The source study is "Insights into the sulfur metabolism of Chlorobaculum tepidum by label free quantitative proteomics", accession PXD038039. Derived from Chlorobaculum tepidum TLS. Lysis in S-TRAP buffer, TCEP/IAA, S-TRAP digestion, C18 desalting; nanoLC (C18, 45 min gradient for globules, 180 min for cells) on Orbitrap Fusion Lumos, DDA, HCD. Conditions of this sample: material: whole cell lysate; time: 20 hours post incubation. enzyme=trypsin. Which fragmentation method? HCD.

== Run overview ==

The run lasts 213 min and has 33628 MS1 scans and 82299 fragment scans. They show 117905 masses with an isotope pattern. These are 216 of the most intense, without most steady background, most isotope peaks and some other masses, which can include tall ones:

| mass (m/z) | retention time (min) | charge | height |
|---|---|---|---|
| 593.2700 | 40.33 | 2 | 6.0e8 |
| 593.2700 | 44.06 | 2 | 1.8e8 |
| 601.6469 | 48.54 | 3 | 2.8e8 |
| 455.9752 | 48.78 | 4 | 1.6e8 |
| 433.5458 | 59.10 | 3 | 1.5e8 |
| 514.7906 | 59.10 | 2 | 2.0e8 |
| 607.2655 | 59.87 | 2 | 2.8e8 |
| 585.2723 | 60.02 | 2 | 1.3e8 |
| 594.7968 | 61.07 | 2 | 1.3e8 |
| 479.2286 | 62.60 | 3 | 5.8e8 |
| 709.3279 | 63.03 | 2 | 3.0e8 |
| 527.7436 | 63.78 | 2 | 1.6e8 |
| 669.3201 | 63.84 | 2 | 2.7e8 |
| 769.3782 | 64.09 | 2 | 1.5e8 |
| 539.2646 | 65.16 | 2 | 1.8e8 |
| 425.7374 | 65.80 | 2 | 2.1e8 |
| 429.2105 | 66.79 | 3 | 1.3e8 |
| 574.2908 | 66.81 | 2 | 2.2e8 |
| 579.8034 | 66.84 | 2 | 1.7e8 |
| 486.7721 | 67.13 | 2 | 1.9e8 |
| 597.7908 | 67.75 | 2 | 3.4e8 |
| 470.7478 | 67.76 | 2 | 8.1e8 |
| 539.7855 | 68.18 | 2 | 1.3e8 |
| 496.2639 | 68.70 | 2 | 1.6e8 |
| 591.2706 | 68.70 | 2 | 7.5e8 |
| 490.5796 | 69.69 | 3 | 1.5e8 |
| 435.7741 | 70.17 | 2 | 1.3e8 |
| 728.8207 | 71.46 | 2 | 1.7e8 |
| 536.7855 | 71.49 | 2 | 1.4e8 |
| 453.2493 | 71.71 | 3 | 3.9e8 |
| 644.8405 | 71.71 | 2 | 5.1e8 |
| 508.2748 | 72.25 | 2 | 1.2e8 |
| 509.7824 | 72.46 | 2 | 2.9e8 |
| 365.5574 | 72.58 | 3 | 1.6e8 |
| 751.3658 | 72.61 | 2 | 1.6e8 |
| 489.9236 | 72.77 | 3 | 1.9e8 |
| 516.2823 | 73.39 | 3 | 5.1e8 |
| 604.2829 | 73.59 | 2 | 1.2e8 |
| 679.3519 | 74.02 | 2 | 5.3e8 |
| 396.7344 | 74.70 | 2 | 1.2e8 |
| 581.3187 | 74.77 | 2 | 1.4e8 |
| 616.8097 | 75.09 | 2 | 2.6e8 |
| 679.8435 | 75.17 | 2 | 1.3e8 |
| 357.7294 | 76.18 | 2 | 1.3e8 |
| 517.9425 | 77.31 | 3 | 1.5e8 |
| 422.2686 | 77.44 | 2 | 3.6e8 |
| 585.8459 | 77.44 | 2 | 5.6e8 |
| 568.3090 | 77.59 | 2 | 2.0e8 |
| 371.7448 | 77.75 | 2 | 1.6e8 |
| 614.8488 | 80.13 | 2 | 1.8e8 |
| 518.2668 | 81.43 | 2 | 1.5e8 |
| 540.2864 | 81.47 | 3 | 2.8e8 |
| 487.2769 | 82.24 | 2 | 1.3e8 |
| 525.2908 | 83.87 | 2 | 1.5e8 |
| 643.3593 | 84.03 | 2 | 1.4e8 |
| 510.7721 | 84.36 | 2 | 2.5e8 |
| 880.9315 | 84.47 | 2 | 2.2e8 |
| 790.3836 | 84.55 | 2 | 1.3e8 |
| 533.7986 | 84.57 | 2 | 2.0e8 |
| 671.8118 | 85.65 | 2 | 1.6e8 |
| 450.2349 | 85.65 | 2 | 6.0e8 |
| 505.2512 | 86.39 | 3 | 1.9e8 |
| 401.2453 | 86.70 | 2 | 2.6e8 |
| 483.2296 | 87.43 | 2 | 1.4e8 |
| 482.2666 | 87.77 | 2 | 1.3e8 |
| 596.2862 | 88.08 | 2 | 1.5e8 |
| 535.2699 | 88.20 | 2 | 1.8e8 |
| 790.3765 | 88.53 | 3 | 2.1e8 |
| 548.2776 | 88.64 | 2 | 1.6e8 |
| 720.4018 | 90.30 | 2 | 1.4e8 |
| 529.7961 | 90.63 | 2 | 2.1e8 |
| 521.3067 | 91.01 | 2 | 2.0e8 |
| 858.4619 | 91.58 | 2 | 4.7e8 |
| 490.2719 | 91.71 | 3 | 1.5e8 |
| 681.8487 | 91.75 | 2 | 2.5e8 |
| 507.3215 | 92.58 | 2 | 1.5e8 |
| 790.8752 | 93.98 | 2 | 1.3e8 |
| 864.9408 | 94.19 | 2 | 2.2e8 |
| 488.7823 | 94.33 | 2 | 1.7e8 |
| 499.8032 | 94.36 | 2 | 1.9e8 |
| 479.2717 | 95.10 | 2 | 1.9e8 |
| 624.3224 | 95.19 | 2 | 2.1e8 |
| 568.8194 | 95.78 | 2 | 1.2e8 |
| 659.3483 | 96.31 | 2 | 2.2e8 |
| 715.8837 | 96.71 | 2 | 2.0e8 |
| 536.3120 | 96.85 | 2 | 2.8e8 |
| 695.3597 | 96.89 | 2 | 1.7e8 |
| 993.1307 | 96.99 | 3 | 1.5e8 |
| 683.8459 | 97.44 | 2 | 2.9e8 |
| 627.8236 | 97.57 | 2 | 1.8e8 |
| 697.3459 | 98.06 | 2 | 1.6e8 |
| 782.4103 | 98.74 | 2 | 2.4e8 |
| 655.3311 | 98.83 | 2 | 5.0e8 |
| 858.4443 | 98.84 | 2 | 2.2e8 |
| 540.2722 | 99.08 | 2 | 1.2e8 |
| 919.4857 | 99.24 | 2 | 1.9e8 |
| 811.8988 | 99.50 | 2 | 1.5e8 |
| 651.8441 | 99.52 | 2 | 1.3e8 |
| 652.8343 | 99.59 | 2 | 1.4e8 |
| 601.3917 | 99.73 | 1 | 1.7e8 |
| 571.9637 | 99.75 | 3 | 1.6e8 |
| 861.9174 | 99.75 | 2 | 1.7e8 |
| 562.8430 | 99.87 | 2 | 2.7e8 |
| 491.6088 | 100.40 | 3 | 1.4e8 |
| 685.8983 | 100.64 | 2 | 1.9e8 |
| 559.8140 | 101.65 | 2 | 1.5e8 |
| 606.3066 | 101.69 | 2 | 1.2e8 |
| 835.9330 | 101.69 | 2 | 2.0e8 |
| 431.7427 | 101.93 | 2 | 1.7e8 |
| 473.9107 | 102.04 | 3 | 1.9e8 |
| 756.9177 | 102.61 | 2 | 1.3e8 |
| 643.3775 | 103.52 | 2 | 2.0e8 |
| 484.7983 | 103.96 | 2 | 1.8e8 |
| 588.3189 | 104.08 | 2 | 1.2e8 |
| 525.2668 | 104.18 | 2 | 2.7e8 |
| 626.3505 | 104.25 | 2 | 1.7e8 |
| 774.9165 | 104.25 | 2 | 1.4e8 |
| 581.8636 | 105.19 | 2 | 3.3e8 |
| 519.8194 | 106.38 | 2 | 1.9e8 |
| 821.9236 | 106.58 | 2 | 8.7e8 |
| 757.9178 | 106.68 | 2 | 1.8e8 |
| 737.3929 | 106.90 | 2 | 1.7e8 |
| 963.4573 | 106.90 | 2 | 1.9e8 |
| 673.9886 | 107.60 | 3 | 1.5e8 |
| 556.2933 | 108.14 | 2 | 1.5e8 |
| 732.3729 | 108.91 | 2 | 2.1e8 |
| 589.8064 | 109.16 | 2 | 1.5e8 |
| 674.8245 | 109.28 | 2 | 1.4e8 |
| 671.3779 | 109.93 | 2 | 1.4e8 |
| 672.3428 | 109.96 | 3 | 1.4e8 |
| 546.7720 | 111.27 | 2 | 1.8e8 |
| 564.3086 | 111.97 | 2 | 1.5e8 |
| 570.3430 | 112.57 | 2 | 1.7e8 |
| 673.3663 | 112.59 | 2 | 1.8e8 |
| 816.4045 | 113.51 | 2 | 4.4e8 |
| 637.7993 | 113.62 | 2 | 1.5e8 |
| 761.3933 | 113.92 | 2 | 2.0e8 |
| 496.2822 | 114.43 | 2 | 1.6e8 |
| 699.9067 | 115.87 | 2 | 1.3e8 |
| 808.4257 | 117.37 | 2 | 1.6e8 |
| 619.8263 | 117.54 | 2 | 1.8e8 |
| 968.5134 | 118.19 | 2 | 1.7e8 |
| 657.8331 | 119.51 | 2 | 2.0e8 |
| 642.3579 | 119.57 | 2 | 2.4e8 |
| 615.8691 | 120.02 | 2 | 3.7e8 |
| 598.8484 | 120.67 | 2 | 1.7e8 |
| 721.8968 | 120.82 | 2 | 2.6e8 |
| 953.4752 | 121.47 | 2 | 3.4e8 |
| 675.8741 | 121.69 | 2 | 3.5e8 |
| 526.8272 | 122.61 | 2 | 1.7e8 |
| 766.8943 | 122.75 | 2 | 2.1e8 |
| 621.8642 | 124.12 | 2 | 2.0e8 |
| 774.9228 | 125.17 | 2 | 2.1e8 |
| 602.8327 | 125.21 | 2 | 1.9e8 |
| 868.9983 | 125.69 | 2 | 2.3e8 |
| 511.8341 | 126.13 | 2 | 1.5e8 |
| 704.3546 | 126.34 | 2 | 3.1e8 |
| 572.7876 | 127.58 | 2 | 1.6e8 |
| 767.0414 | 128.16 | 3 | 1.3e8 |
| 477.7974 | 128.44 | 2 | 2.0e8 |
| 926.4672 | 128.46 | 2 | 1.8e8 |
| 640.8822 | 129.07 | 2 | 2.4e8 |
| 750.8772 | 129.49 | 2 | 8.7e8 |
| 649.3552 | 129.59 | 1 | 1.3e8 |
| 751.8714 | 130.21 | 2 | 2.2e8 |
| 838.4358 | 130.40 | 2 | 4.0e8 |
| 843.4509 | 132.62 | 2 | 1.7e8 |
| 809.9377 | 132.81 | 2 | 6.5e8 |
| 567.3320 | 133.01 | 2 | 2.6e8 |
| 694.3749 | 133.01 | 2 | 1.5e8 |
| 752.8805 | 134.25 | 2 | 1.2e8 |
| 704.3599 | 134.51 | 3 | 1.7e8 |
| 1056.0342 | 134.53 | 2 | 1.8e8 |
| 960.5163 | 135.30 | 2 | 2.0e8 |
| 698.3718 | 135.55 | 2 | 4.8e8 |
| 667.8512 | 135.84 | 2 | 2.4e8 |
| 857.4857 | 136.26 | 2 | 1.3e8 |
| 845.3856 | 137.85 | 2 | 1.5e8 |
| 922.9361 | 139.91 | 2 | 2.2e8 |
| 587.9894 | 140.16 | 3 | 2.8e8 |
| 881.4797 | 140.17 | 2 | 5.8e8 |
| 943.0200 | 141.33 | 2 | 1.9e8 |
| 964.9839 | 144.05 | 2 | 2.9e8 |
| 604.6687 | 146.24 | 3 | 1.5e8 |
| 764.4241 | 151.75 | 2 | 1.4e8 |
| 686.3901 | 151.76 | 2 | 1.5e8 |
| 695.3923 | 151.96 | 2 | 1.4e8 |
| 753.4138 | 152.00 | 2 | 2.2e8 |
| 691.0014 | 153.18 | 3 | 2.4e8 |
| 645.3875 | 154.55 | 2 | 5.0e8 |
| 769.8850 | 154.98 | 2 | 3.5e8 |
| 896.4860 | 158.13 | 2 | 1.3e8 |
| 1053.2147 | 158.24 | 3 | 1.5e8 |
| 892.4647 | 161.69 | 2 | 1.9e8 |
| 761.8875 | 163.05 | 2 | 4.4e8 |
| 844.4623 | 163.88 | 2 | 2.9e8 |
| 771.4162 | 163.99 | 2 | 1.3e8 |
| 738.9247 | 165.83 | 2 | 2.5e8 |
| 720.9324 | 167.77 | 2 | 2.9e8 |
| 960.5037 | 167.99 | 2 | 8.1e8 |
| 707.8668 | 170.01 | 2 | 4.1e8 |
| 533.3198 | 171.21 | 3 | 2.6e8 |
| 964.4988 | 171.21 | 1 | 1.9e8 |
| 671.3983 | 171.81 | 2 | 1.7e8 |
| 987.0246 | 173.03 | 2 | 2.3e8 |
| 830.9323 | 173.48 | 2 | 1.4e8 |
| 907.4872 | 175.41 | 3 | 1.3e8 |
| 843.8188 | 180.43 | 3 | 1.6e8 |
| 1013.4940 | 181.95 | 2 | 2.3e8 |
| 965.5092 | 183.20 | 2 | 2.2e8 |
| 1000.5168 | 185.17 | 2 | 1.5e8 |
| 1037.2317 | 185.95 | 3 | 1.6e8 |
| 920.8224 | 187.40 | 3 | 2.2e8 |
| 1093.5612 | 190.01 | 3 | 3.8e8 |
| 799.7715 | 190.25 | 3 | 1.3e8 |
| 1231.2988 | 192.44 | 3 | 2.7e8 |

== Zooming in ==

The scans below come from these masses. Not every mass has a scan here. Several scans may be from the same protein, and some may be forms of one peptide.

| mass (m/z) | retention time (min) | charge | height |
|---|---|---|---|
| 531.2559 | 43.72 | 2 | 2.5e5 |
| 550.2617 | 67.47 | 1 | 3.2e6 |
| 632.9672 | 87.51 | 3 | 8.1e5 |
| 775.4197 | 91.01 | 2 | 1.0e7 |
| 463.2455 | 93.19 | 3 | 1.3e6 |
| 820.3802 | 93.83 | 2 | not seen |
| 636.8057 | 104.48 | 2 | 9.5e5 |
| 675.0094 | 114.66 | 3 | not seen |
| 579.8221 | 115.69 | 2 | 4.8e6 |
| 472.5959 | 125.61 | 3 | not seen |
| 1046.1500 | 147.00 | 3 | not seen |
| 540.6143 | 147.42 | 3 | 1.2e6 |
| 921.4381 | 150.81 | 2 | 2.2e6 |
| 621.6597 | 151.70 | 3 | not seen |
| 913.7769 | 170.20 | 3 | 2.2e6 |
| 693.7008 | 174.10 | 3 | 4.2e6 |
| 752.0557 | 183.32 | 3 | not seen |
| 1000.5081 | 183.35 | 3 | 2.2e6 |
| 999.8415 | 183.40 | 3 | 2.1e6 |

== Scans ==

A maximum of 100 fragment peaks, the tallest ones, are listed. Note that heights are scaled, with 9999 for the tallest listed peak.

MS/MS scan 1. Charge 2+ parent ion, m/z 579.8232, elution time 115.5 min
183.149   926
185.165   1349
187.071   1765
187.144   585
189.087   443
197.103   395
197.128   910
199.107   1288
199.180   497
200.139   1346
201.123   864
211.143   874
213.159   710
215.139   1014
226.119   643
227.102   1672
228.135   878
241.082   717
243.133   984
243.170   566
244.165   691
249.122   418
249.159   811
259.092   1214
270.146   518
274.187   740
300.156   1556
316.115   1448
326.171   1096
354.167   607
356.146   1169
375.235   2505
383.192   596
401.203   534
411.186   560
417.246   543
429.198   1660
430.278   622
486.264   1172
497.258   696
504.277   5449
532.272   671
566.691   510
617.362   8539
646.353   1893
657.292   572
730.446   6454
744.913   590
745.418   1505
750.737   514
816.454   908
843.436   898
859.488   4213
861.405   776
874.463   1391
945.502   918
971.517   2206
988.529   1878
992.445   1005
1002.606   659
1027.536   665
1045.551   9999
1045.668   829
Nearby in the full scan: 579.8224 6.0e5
Plausible peptides:
- LGEELLETVR | 0.99
Ions assigned:
m/z 187.071: int. GE
m/z 201.123: int. TV
m/z 215.139: int. EL-CO
m/z 241.082: int. EE-H2O
m/z 243.133: int. EL
m/z 259.092: int. EE
m/z 274.187: y2
m/z 300.156: b3
m/z 316.115: int. GEE
m/z 375.235: y3
m/z 401.203: a4
m/z 411.186: b4-H2O
m/z 429.198: b4
m/z 486.264: y4-H2O
m/z 504.277: y4
m/z 617.362: y5
m/z 730.446: y6
m/z 859.488: y7
m/z 988.529: y8
m/z 1027.536: y9-H2O
m/z 1045.551: y9
Probably co-isolated: WPEVTDVVGR [z=2] - y4 430.278, y6 646.353, y7 745.418, y8 874.463, y9 971.517

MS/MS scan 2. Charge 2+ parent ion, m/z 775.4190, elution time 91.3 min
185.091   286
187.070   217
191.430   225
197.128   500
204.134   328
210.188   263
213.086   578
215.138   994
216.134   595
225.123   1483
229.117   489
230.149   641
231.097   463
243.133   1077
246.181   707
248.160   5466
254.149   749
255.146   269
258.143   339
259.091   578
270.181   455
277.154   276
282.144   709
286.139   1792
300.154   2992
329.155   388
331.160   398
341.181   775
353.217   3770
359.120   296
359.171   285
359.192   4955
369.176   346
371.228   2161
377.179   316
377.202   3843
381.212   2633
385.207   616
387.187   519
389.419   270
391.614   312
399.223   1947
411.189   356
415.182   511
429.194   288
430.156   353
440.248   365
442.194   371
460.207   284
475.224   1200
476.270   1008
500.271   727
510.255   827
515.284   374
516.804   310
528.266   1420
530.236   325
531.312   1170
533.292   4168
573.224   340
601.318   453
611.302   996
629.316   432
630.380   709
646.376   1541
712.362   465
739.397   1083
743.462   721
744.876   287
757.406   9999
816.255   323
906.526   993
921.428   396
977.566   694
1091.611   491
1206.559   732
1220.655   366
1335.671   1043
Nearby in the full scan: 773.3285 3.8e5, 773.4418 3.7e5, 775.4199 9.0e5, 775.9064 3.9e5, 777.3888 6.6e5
Plausible peptides: unassigned

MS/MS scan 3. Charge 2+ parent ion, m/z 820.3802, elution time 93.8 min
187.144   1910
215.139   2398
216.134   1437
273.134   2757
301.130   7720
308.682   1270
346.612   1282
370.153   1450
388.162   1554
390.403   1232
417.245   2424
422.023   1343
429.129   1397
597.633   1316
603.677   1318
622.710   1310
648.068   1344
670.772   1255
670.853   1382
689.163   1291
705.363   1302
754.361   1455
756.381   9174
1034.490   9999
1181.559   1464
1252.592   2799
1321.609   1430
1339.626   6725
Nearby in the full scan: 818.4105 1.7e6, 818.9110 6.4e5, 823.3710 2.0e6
Plausible peptides:
- YHSAFPNAGYDELR | 0.90
Ions assigned:
m/z 273.134: a2
m/z 301.130: b2
m/z 370.153: b3-H2O
m/z 388.162: b3
m/z 417.245: y3
m/z 1034.490: y9
m/z 1181.559: y10
m/z 1252.592: y11
m/z 1321.609: y12-H2O
m/z 1339.626: y12

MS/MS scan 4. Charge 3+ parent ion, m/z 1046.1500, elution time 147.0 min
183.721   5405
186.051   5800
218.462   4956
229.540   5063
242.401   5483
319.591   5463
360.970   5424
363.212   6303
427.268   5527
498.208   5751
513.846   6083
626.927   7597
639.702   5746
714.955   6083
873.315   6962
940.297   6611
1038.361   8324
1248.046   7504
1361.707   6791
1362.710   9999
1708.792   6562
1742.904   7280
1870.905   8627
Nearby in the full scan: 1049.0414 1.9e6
Plausible peptides: unknown

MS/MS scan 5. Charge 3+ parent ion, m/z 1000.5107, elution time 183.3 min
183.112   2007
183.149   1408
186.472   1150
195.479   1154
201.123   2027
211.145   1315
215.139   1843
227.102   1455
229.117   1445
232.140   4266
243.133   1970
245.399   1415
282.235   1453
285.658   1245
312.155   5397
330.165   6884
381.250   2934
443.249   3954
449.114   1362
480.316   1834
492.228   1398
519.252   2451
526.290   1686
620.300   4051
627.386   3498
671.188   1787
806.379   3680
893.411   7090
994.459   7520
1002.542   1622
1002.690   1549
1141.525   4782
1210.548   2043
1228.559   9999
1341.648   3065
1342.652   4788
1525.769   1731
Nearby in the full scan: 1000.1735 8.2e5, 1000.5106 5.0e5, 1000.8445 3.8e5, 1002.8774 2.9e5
Plausible peptides:
- LSEIIETIEKNDASILSFTSWTTGEGR picked at isotope +2 | 0.90
Ions assigned:
m/z 183.112: b2-H2O
m/z 201.123: b2
m/z 215.139: int. TI
m/z 232.140: y2
m/z 243.133: int. EI
m/z 312.155: b3-H2O
m/z 330.165: b3
m/z 443.249: b4
m/z 519.252: y5
m/z 620.300: y6
m/z 806.379: y7
m/z 893.411: y8
m/z 994.459: y9
m/z 1141.525: y10
m/z 1210.548: y11-H2O
m/z 1228.559: y11
m/z 1341.648: y12
m/z 1342.652: y12 isotope
m/z 1525.769: b14-H2O

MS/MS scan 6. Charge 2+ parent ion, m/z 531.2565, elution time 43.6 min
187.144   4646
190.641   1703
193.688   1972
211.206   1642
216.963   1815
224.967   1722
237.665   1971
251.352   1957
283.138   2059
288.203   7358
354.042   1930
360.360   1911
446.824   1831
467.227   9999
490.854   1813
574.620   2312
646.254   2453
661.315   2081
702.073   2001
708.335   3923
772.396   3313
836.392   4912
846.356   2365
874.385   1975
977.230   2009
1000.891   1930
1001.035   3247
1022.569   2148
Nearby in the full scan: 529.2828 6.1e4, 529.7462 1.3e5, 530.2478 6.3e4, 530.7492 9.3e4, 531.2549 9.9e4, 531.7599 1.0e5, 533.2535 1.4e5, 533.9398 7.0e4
Plausible peptides:
- AGPGASM[Oxidation]ADLR | 0.99
Ions assigned:
m/z 283.138: b4
m/z 288.203: y2
m/z 467.227: y9 2+
m/z 708.335: y6
m/z 772.396: y8-CH4SO
m/z 836.392: y8

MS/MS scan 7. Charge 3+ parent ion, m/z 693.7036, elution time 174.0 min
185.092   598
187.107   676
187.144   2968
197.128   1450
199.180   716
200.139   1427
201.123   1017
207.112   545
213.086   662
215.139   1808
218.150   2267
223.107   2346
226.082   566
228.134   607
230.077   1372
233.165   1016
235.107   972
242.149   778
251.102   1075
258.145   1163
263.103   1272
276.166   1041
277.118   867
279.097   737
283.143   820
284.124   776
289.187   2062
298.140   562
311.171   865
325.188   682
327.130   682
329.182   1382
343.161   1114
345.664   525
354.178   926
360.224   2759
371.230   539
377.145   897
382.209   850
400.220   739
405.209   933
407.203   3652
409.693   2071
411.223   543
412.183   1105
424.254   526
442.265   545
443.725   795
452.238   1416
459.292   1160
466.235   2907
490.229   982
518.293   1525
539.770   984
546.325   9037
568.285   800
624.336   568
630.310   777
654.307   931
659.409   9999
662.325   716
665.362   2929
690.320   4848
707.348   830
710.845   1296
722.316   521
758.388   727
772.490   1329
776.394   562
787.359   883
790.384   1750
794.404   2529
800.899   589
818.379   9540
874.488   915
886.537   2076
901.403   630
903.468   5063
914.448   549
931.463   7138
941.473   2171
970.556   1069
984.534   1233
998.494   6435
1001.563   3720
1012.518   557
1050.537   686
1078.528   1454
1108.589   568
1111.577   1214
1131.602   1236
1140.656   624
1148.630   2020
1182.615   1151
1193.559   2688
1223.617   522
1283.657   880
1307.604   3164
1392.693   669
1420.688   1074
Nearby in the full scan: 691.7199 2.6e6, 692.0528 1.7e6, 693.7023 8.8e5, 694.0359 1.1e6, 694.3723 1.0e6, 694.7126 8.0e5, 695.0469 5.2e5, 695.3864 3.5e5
Plausible peptides:
- SYRPGEQLFDNLISVAAAK | 0.99
Ions assigned:
m/z 187.107: int. SV
m/z 200.139: y2-H2O
m/z 201.123: y2-NH3
m/z 218.150: y2
m/z 223.107: a2
m/z 228.134: int. NL
m/z 230.077: int. DN
m/z 235.107: int. FD-CO
m/z 242.149: int. QL
m/z 251.102: b2
m/z 258.145: int. SVA
m/z 263.103: int. FD
m/z 284.124: int. PGE
m/z 289.187: y3
m/z 329.182: int. SVAA
m/z 343.161: int. DNL
m/z 345.664: b6 2+
m/z 360.224: y4
m/z 371.230: int. ISVA
m/z 377.145: int. FDN
m/z 407.203: b3
m/z 409.693: b7 2+
m/z 412.183: int. PGEQ
m/z 442.265: y5-NH3
m/z 459.292: y5
m/z 466.235: b8 2+
m/z 490.229: int. LFDN
m/z 539.770: b9 2+
m/z 546.325: y6
m/z 654.307: b11 2+
m/z 659.409: y7
m/z 662.325: a6
m/z 690.320: b6
m/z 710.845: b12 2+
m/z 758.388: b13-H2O 2+
m/z 772.490: y8
m/z 790.384: a7
m/z 818.379: b7
m/z 886.537: y9
m/z 903.468: a8
m/z 931.463: b8
m/z 984.534: y10-NH3
m/z 1001.563: y10
m/z 1050.537: a9
m/z 1078.528: b9
m/z 1131.602: y11-NH3
m/z 1148.630: y11
m/z 1193.559: b10
m/z 1307.604: b11
m/z 1392.693: a12
m/z 1420.688: b12

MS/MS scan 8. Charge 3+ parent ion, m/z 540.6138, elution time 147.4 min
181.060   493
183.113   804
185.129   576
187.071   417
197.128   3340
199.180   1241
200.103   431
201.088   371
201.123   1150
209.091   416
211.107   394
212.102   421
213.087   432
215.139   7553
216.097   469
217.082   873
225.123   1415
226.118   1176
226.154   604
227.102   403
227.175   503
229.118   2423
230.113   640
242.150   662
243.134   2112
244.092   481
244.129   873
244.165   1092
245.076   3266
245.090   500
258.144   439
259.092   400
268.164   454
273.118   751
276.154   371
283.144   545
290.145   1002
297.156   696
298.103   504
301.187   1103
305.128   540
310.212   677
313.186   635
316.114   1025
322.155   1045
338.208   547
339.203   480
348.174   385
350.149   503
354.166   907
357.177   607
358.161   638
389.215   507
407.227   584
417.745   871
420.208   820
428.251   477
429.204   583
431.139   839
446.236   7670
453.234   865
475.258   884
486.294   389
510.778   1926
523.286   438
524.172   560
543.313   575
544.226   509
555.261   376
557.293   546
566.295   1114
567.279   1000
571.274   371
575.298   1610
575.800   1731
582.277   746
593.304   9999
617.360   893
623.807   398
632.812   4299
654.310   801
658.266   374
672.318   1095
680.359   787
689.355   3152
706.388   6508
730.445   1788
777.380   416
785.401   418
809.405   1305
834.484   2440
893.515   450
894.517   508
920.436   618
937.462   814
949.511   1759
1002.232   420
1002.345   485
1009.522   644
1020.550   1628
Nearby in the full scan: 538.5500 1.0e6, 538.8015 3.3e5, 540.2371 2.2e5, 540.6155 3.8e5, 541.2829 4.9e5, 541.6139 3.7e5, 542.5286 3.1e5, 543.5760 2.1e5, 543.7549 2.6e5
Plausible peptides:
- ELLDEADKLFGVDR | 0.99
Ions assigned:
m/z 187.071: int. AD
m/z 199.180: int. LL-CO
m/z 201.088: int. EA
m/z 201.123: int. LD-CO
m/z 215.139: a2
m/z 217.082: int. DE-CO
m/z 225.123: b2-H2O
m/z 227.175: int. LL
m/z 229.118: int. LD
m/z 243.134: b2
m/z 244.129: int. DK
m/z 245.076: int. DE
m/z 273.118: y2-NH3
m/z 290.145: y2
m/z 297.156: y5 2+
m/z 298.103: int. DEA-H2O
m/z 316.114: int. DEA
m/z 338.208: b3-H2O
m/z 358.161: int. LDE
m/z 389.215: y3
m/z 417.745: y7 2+
m/z 428.251: int. ADKL
m/z 429.204: y4-NH3
m/z 431.139: int. DEAD
m/z 446.236: y4
m/z 453.234: b4-H2O
m/z 475.258: y8 2+
m/z 510.778: y9 2+
m/z 566.295: y10-H2O 2+
m/z 575.298: y10 2+
m/z 575.800: y10 2+ isotope
m/z 582.277: b5-H2O
m/z 593.304: y5
m/z 623.807: y11-H2O 2+
m/z 632.812: y11 2+
m/z 689.355: y12 2+
m/z 706.388: y6
m/z 834.484: y7
m/z 949.511: y8
m/z 1009.522: b9-H2O
m/z 1020.550: y9

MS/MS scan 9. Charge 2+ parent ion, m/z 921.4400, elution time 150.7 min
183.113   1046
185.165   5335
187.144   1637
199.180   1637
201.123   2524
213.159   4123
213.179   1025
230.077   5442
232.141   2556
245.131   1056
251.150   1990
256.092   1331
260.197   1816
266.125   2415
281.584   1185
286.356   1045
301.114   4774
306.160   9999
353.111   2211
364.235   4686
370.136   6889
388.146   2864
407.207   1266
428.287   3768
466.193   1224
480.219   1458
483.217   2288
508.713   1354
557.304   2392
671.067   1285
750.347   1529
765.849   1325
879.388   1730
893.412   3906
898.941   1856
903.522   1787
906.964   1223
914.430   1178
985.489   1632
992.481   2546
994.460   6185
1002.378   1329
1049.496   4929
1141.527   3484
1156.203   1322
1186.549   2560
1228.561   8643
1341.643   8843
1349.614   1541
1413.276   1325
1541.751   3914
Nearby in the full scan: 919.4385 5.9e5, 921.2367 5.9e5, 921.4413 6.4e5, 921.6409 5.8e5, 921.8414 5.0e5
Plausible peptides:
- NDASILSFTSWTTGEGR | 0.99
Ions assigned:
m/z 183.113: int. SI-H2O
m/z 201.123: int. SI
m/z 230.077: b2
m/z 232.141: y2
m/z 301.114: b3
m/z 370.136: b4-H2O
m/z 388.146: b4
m/z 483.217: b5-H2O
m/z 893.412: y8
m/z 994.460: y9
m/z 1141.527: y10
m/z 1228.561: y11
m/z 1341.643: y12
m/z 1541.751: y14

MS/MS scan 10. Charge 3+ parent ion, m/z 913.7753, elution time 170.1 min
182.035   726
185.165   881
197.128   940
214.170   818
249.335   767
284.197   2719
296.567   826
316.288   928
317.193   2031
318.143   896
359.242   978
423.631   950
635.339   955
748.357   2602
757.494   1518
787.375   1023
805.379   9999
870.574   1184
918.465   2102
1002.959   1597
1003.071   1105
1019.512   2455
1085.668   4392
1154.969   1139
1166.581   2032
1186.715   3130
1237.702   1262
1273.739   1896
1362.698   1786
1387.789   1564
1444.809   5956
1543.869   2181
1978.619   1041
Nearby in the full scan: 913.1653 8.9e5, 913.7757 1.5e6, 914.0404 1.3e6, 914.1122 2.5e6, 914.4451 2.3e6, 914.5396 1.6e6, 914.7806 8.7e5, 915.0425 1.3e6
Plausible peptides:
- SVTFSYLAETDYPVFTLGGSTADAAR | 0.90
Ions assigned:
m/z 317.193: y3
m/z 748.357: y8
m/z 787.375: y9-H2O
m/z 805.379: y9
m/z 918.465: y10
m/z 1019.512: y11
m/z 1166.581: y12
m/z 1362.698: y14
Probably co-isolated: AVIVGNSTGGTLALLTALR [z=2] - b3 284.197, y3 359.242, y7 757.494, y8 870.574, y11 1085.668, y12 1186.715, y13 1273.739, y14 1387.789, y15 1444.809, y16 1543.869

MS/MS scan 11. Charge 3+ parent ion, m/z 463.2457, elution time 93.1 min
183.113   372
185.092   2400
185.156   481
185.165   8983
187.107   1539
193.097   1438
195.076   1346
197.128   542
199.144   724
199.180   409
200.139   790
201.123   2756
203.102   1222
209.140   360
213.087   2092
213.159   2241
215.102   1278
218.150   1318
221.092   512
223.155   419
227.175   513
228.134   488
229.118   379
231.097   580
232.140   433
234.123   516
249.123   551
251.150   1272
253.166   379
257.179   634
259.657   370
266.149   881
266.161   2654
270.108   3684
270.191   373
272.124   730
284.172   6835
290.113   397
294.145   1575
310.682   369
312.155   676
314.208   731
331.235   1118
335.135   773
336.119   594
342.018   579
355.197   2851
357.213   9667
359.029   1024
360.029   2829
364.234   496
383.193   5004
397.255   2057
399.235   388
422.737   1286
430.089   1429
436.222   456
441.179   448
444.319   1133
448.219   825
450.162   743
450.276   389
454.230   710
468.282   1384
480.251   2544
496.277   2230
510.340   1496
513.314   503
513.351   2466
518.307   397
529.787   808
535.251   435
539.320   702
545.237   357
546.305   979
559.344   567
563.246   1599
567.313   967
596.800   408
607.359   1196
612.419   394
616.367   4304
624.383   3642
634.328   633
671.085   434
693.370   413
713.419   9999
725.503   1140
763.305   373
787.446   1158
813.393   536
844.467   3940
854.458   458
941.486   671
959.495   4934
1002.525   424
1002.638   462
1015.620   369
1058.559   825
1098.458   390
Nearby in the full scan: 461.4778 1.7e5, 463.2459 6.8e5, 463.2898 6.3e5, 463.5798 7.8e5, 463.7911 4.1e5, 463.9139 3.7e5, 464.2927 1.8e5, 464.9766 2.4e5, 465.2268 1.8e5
Plausible peptides:
- ETVVDGYNLIHK | 0.99
Ions assigned:
m/z 203.102: a2
m/z 213.087: b2-H2O
m/z 231.097: b2
m/z 266.161: y2-H2O
m/z 272.124: int. VDG
m/z 284.172: y2
m/z 312.155: b3-H2O
m/z 335.135: int. GYN
m/z 336.119: int. DGY
m/z 364.234: int. LIH
m/z 397.255: y3
m/z 422.737: y7 2+
m/z 448.219: int. GYNL
m/z 450.162: int. DGYN
m/z 480.251: y8 2+
m/z 510.340: y4
m/z 529.787: y9 2+
m/z 607.359: y5-NH3
m/z 624.383: y5
m/z 787.446: y6
m/z 844.467: y7
m/z 941.486: y8-H2O
m/z 959.495: y8
m/z 1058.559: y9
Probably co-isolated: IVPGDIIAK [z=2] - b2 213.159, y2 218.150, y3 331.235, y4 444.319, y5 559.344, y6 616.367, y7 713.419

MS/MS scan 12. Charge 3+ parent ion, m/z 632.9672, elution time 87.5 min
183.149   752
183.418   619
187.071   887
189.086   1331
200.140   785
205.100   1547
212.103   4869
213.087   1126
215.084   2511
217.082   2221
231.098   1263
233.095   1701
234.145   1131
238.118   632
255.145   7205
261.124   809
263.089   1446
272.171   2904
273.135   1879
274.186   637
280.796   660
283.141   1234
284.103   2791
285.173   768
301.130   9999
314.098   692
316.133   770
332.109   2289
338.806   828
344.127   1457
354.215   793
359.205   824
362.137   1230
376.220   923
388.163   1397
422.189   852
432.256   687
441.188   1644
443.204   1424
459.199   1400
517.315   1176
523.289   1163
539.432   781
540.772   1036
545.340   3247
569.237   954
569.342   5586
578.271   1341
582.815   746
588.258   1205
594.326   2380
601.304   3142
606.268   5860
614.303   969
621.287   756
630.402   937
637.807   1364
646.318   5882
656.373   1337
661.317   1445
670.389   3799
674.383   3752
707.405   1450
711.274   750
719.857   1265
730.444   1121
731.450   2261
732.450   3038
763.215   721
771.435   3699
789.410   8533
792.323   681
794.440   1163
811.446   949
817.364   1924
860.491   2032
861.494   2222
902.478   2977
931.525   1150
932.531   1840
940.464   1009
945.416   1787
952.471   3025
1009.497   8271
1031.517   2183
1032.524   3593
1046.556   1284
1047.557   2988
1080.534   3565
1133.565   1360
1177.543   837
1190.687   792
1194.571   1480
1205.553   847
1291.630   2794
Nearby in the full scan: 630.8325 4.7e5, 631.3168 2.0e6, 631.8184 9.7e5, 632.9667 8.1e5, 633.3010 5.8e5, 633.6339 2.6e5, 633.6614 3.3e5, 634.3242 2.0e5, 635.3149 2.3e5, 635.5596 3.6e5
Compared with scan 3, the neutral mass is about 257.13 Da heavier. Recurring here: that scan's b2 and b3. Moved by the same mass: that scan's y3 to 674.383 (y5 here), y9 to 1291.630 (y11 here).
Plausible peptides:
- YHSAFPNAGYDELREK | 0.99
Ions assigned:
m/z 273.135: a2
m/z 283.141: int. PNA
m/z 301.130: b2
m/z 388.163: b3
m/z 432.256: y3
m/z 441.188: b4-H2O
m/z 443.204: int. HSAF
m/z 459.199: b4
m/z 540.772: y9 2+
m/z 545.340: y4
m/z 578.271: a5
m/z 588.258: b5-H2O
m/z 606.268: b5
m/z 637.807: y11-NH3 2+
m/z 646.318: y11 2+
m/z 656.373: y5-H2O
m/z 674.383: y5
m/z 719.857: y12 2+
m/z 789.410: y6
m/z 817.364: b7
m/z 945.416: b9
m/z 952.471: y7
m/z 1009.497: y8
m/z 1080.534: y9
m/z 1177.543: y10-NH3
m/z 1194.571: y10
m/z 1291.630: y11

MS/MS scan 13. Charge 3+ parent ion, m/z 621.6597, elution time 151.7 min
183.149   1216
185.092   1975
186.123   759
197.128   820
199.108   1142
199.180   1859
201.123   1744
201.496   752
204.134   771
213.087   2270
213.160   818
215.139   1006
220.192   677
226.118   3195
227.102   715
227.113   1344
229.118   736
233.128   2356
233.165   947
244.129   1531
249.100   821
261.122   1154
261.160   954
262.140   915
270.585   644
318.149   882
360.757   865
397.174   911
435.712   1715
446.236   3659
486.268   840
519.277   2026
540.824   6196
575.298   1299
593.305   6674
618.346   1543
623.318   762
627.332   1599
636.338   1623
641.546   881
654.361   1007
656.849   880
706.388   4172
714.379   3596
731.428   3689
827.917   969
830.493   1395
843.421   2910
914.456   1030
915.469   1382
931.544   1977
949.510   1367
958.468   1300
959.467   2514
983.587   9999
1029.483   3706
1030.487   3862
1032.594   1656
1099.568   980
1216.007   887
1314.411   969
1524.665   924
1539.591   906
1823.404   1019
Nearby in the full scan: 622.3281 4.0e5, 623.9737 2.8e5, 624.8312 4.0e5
Compared with scan 8, this peptide measures about 243.14 Da heavier. Recurring here: that scan's y4, y5, y6, y8 and y10 2+. Moved by the same mass: scan 8's b2 to 486.268 (b4 here).
Plausible peptides:
- SRELLDEADKLFGVDR | 0.99
Ions assigned:
m/z 227.113: b2-NH3
m/z 446.236: y4
m/z 486.268: b4
m/z 575.298: y10 2+
m/z 593.305: y5
m/z 706.388: y6
m/z 714.379: b6
m/z 843.421: b7
m/z 914.456: b8
m/z 949.510: y8
m/z 1029.483: b9
m/z 1030.487: b9 isotope

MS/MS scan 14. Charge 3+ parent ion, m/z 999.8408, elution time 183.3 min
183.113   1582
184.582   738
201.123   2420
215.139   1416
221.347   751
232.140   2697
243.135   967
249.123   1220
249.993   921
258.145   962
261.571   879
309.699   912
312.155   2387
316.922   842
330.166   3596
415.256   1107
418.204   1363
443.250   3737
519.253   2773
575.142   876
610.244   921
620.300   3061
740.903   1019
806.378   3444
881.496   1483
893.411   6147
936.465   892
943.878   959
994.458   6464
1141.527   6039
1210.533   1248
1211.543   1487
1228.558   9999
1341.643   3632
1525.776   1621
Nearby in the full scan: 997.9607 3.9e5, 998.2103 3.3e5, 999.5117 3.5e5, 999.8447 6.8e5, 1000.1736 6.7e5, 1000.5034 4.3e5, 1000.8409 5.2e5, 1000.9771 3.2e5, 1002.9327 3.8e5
Compared with scan 9, the neutral mass is about 1155.64 Da heavier. Shared peaks include that scan's y2, y8, y9, y10, y11 and y12.
Plausible peptides:
- LSEIIETIEKNDASILSFTSWTTGEGR | 0.99
Ions assigned:
m/z 183.113: b2-H2O
m/z 201.123: b2
m/z 215.139: int. TI
m/z 232.140: y2
m/z 243.135: int. EI
m/z 249.123: int. FT
m/z 258.145: int. EK
m/z 312.155: b3-H2O
m/z 330.166: b3
m/z 415.256: a4
m/z 418.204: y4
m/z 443.250: b4
m/z 519.253: y5
m/z 620.300: y6
m/z 806.378: y7
m/z 881.496: b8-H2O
m/z 893.411: y8
m/z 994.458: y9
m/z 1141.527: y10
m/z 1228.558: y11
m/z 1341.643: y12
m/z 1525.776: b14-H2O

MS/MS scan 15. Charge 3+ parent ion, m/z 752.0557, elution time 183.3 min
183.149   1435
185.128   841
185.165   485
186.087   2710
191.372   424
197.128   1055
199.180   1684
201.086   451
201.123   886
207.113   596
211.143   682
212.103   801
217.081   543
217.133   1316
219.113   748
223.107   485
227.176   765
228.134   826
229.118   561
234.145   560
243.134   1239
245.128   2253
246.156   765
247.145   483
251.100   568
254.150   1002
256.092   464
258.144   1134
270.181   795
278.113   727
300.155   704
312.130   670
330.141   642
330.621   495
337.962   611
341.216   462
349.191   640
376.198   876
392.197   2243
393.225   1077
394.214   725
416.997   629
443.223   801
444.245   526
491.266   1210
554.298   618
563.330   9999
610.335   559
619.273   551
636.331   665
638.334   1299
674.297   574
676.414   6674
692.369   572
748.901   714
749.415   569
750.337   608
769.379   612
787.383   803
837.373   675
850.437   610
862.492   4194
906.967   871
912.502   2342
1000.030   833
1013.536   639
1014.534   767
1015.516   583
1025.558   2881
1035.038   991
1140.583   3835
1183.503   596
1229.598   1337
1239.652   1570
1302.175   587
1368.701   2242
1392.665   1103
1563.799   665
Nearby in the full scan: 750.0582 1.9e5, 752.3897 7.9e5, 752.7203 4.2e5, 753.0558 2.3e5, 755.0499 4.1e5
Plausible peptides:
- NASGLLSDKEVDYWLGLFAR | 0.99
Ions assigned:
m/z 186.087: b2
m/z 199.180: int. LL-CO
m/z 201.123: int. LS
m/z 219.113: int. FA
m/z 227.176: int. LL
m/z 229.118: int. EV
m/z 246.156: y2
m/z 256.092: b3-NH3
m/z 258.144: int. KE
m/z 312.130: b4-H2O
m/z 330.141: b4
m/z 376.198: y3-NH3
m/z 393.225: y3
m/z 443.223: b5
m/z 444.245: int. LSDK
m/z 563.330: y5
m/z 676.414: y6
m/z 748.901: y12 2+
m/z 862.492: y7
m/z 1025.558: y8
m/z 1035.038: y18 2+
m/z 1140.583: y9
m/z 1229.598: b12
m/z 1239.652: y10
m/z 1368.701: y11
m/z 1392.665: b13

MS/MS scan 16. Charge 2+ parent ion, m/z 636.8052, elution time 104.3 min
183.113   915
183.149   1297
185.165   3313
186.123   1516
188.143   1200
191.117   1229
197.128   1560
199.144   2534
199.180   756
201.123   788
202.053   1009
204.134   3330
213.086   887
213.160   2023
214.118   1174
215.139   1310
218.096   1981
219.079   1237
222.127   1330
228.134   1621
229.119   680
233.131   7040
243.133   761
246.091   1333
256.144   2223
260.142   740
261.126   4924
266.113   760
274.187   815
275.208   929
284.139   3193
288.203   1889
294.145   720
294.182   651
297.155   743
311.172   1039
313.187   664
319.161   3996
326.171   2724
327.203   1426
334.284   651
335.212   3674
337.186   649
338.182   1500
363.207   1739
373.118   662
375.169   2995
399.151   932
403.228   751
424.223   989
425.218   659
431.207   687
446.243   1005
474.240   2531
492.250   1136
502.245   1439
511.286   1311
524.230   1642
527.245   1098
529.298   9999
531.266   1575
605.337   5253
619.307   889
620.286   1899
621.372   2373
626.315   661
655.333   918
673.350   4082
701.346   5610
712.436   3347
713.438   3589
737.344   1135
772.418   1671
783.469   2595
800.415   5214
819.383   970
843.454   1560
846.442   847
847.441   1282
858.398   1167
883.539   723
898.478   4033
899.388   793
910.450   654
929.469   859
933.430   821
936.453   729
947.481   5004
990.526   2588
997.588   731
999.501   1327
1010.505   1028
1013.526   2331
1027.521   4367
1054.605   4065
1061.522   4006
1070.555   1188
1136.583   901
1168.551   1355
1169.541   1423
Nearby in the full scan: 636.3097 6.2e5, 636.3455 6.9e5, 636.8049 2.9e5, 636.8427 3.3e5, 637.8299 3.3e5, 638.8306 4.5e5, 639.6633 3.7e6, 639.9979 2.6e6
Plausible peptides:
- NMENYGYLIR | 0.90
Ions assigned:
m/z 218.096: a2
m/z 246.091: b2
m/z 288.203: y2
m/z 621.372: y5
m/z 898.478: y7
m/z 1027.521: y8
Probably co-isolated: M[Oxidation]LNVVGDPIDGK [z=2] - y2 204.134, b2 261.126, y3 319.161, b3 375.169, b4 474.240, y5 529.298, y7 701.346, y8 800.415, y10 1013.526

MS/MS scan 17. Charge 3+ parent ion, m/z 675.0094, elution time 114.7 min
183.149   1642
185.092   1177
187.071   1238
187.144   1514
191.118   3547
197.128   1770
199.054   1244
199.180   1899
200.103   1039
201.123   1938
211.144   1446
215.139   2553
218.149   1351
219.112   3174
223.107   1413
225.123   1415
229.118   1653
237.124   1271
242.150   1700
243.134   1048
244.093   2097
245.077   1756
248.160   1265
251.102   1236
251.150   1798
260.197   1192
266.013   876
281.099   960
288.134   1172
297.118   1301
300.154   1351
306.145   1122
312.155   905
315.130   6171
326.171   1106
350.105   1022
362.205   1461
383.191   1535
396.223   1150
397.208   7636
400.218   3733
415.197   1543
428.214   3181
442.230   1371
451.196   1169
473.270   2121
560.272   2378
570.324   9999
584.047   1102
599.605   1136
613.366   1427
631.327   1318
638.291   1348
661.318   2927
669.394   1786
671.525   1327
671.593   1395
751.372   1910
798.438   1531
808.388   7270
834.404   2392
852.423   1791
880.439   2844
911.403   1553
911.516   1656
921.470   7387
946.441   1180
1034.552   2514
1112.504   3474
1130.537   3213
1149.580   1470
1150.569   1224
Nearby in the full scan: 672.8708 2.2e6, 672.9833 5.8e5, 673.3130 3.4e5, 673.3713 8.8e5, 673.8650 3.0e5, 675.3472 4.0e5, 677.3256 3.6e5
Plausible peptides:
- IHSGEGGLTMEIEVPPTGAK | 0.99
Ions assigned:
m/z 201.123: y2-NH3
m/z 218.149: y2
m/z 244.093: int. GEG
m/z 251.150: b2
m/z 326.171: int. EVP
m/z 473.270: y5
m/z 570.324: y6
m/z 638.291: b7
m/z 669.394: y7
m/z 751.372: b8
m/z 798.438: y8
m/z 834.404: b9-H2O
m/z 852.423: b9
m/z 911.516: y9
m/z 1112.504: b11

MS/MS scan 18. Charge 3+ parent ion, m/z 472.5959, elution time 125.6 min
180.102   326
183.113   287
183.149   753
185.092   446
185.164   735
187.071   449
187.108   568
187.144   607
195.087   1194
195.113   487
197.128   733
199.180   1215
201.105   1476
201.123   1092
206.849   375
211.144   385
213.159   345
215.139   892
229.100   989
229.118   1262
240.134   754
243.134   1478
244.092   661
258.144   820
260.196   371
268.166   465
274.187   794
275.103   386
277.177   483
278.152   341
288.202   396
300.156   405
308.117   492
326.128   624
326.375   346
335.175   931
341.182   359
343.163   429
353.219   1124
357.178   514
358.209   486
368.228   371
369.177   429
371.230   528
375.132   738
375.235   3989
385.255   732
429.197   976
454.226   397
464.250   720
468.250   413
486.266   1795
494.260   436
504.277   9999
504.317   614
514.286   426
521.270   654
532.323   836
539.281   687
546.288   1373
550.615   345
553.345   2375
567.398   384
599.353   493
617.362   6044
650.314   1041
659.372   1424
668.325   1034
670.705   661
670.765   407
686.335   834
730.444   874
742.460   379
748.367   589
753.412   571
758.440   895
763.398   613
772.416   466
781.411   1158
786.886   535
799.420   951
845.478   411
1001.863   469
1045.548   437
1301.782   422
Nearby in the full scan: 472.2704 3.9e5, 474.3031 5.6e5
Relative to scan 1, this peptide measures about 257.13 Da heavier. Shared peaks include that scan's y2, y3, y4, y5, y6 and y9. Shifted by that mass: that scan's b4 to 686.335 (b6 here).
Plausible peptides:
- EKLGEELLETVR | 0.99
Ions assigned:
m/z 183.113: int. TV-H2O
m/z 187.071: int. GE
m/z 201.123: int. TV
m/z 215.139: int. EL-CO
m/z 240.134: b2-H2O
m/z 243.134: int. EL
m/z 258.144: b2
m/z 274.187: y2
m/z 300.156: int. LGE
m/z 353.219: b3-H2O
m/z 358.209: y3-NH3
m/z 371.230: b3
m/z 375.235: y3
m/z 429.197: int. LGEE
m/z 486.266: y4-H2O
m/z 504.277: y4
m/z 539.281: b5-H2O
m/z 599.353: y5-H2O
m/z 617.362: y5
m/z 668.325: b6-H2O
m/z 686.335: b6
m/z 730.444: y6
m/z 781.411: b7-H2O
m/z 799.420: b7
m/z 1045.548: y9

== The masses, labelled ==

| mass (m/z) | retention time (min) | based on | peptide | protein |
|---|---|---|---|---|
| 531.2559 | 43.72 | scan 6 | AGPGASM[Oxidation]ADLR | NYN domain-containing protein (Q8KAD8) |
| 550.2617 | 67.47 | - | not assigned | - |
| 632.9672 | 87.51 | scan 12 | YHSAFPNAGYDELREK | CBS domain-containing protein (Q8KDJ9) |
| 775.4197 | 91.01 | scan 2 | not assigned | - |
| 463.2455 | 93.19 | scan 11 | ETVVDGYNLIHK | NYN domain-containing protein (Q8KAD8) |
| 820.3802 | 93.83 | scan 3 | YHSAFPNAGYDELR | CBS domain-containing protein (Q8KDJ9) |
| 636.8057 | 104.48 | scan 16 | NMENYGYLIR | CBS domain-containing protein (Q8KDJ9) |
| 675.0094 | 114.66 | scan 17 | IHSGEGGLTMEIEVPPTGAK | CBS domain-containing protein (Q8KDJ9) |
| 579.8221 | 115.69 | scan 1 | LGEELLETVR | CBS domain-containing protein (Q8KDJ9) |
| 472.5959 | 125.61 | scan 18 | EKLGEELLETVR | CBS domain-containing protein (Q8KDJ9) |
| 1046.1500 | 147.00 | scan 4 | not assigned | - |
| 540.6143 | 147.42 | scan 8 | ELLDEADKLFGVDR | DUF2721 domain-containing protein (Q8KET3) |
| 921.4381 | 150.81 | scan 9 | NDASILSFTSWTTGEGR | CBS domain-containing protein (Q8KDJ9) |
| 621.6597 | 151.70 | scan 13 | SRELLDEADKLFGVDR | DUF2721 domain-containing protein (Q8KET3) |
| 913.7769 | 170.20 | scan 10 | SVTFSYLAETDYPVFTLGGSTADAAR | CBS domain-containing protein (Q8KDJ9) |
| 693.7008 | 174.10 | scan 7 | SYRPGEQLFDNLISVAAAK | CBS domain-containing protein (Q8KDJ9) |
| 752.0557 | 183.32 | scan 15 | NASGLLSDKEVDYWLGLFAR | NYN domain-containing protein (Q8KAD8) |
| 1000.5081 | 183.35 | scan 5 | LSEIIETIEKNDASILSFTSWTTGEGR picked at isotope +2 | CBS domain-containing protein (Q8KDJ9) |
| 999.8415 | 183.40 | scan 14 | LSEIIETIEKNDASILSFTSWTTGEGR | CBS domain-containing protein (Q8KDJ9) |

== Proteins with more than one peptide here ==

- Scans 1, 3, 5, 7, 9, 10, 12, 14, 16, 17 and 18: 10 peptides of CBS domain-containing protein (CT1051, Q8KDJ9). These scans cover residues 2-27, 66-96, 126-172 and 189-214 of its 224 residues.
- Scans 6, 11 and 15: 3 peptides of NYN domain-containing protein (CT2225, Q8KAD8). These scans cover residues 9-20, 24-34 and 155-174 of its 176 residues.
- Scans 8 and 13: 2 peptides of DUF2721 domain-containing protein (CT0599, Q8KET3). These scans cover residues 49-64 of its 156 residues.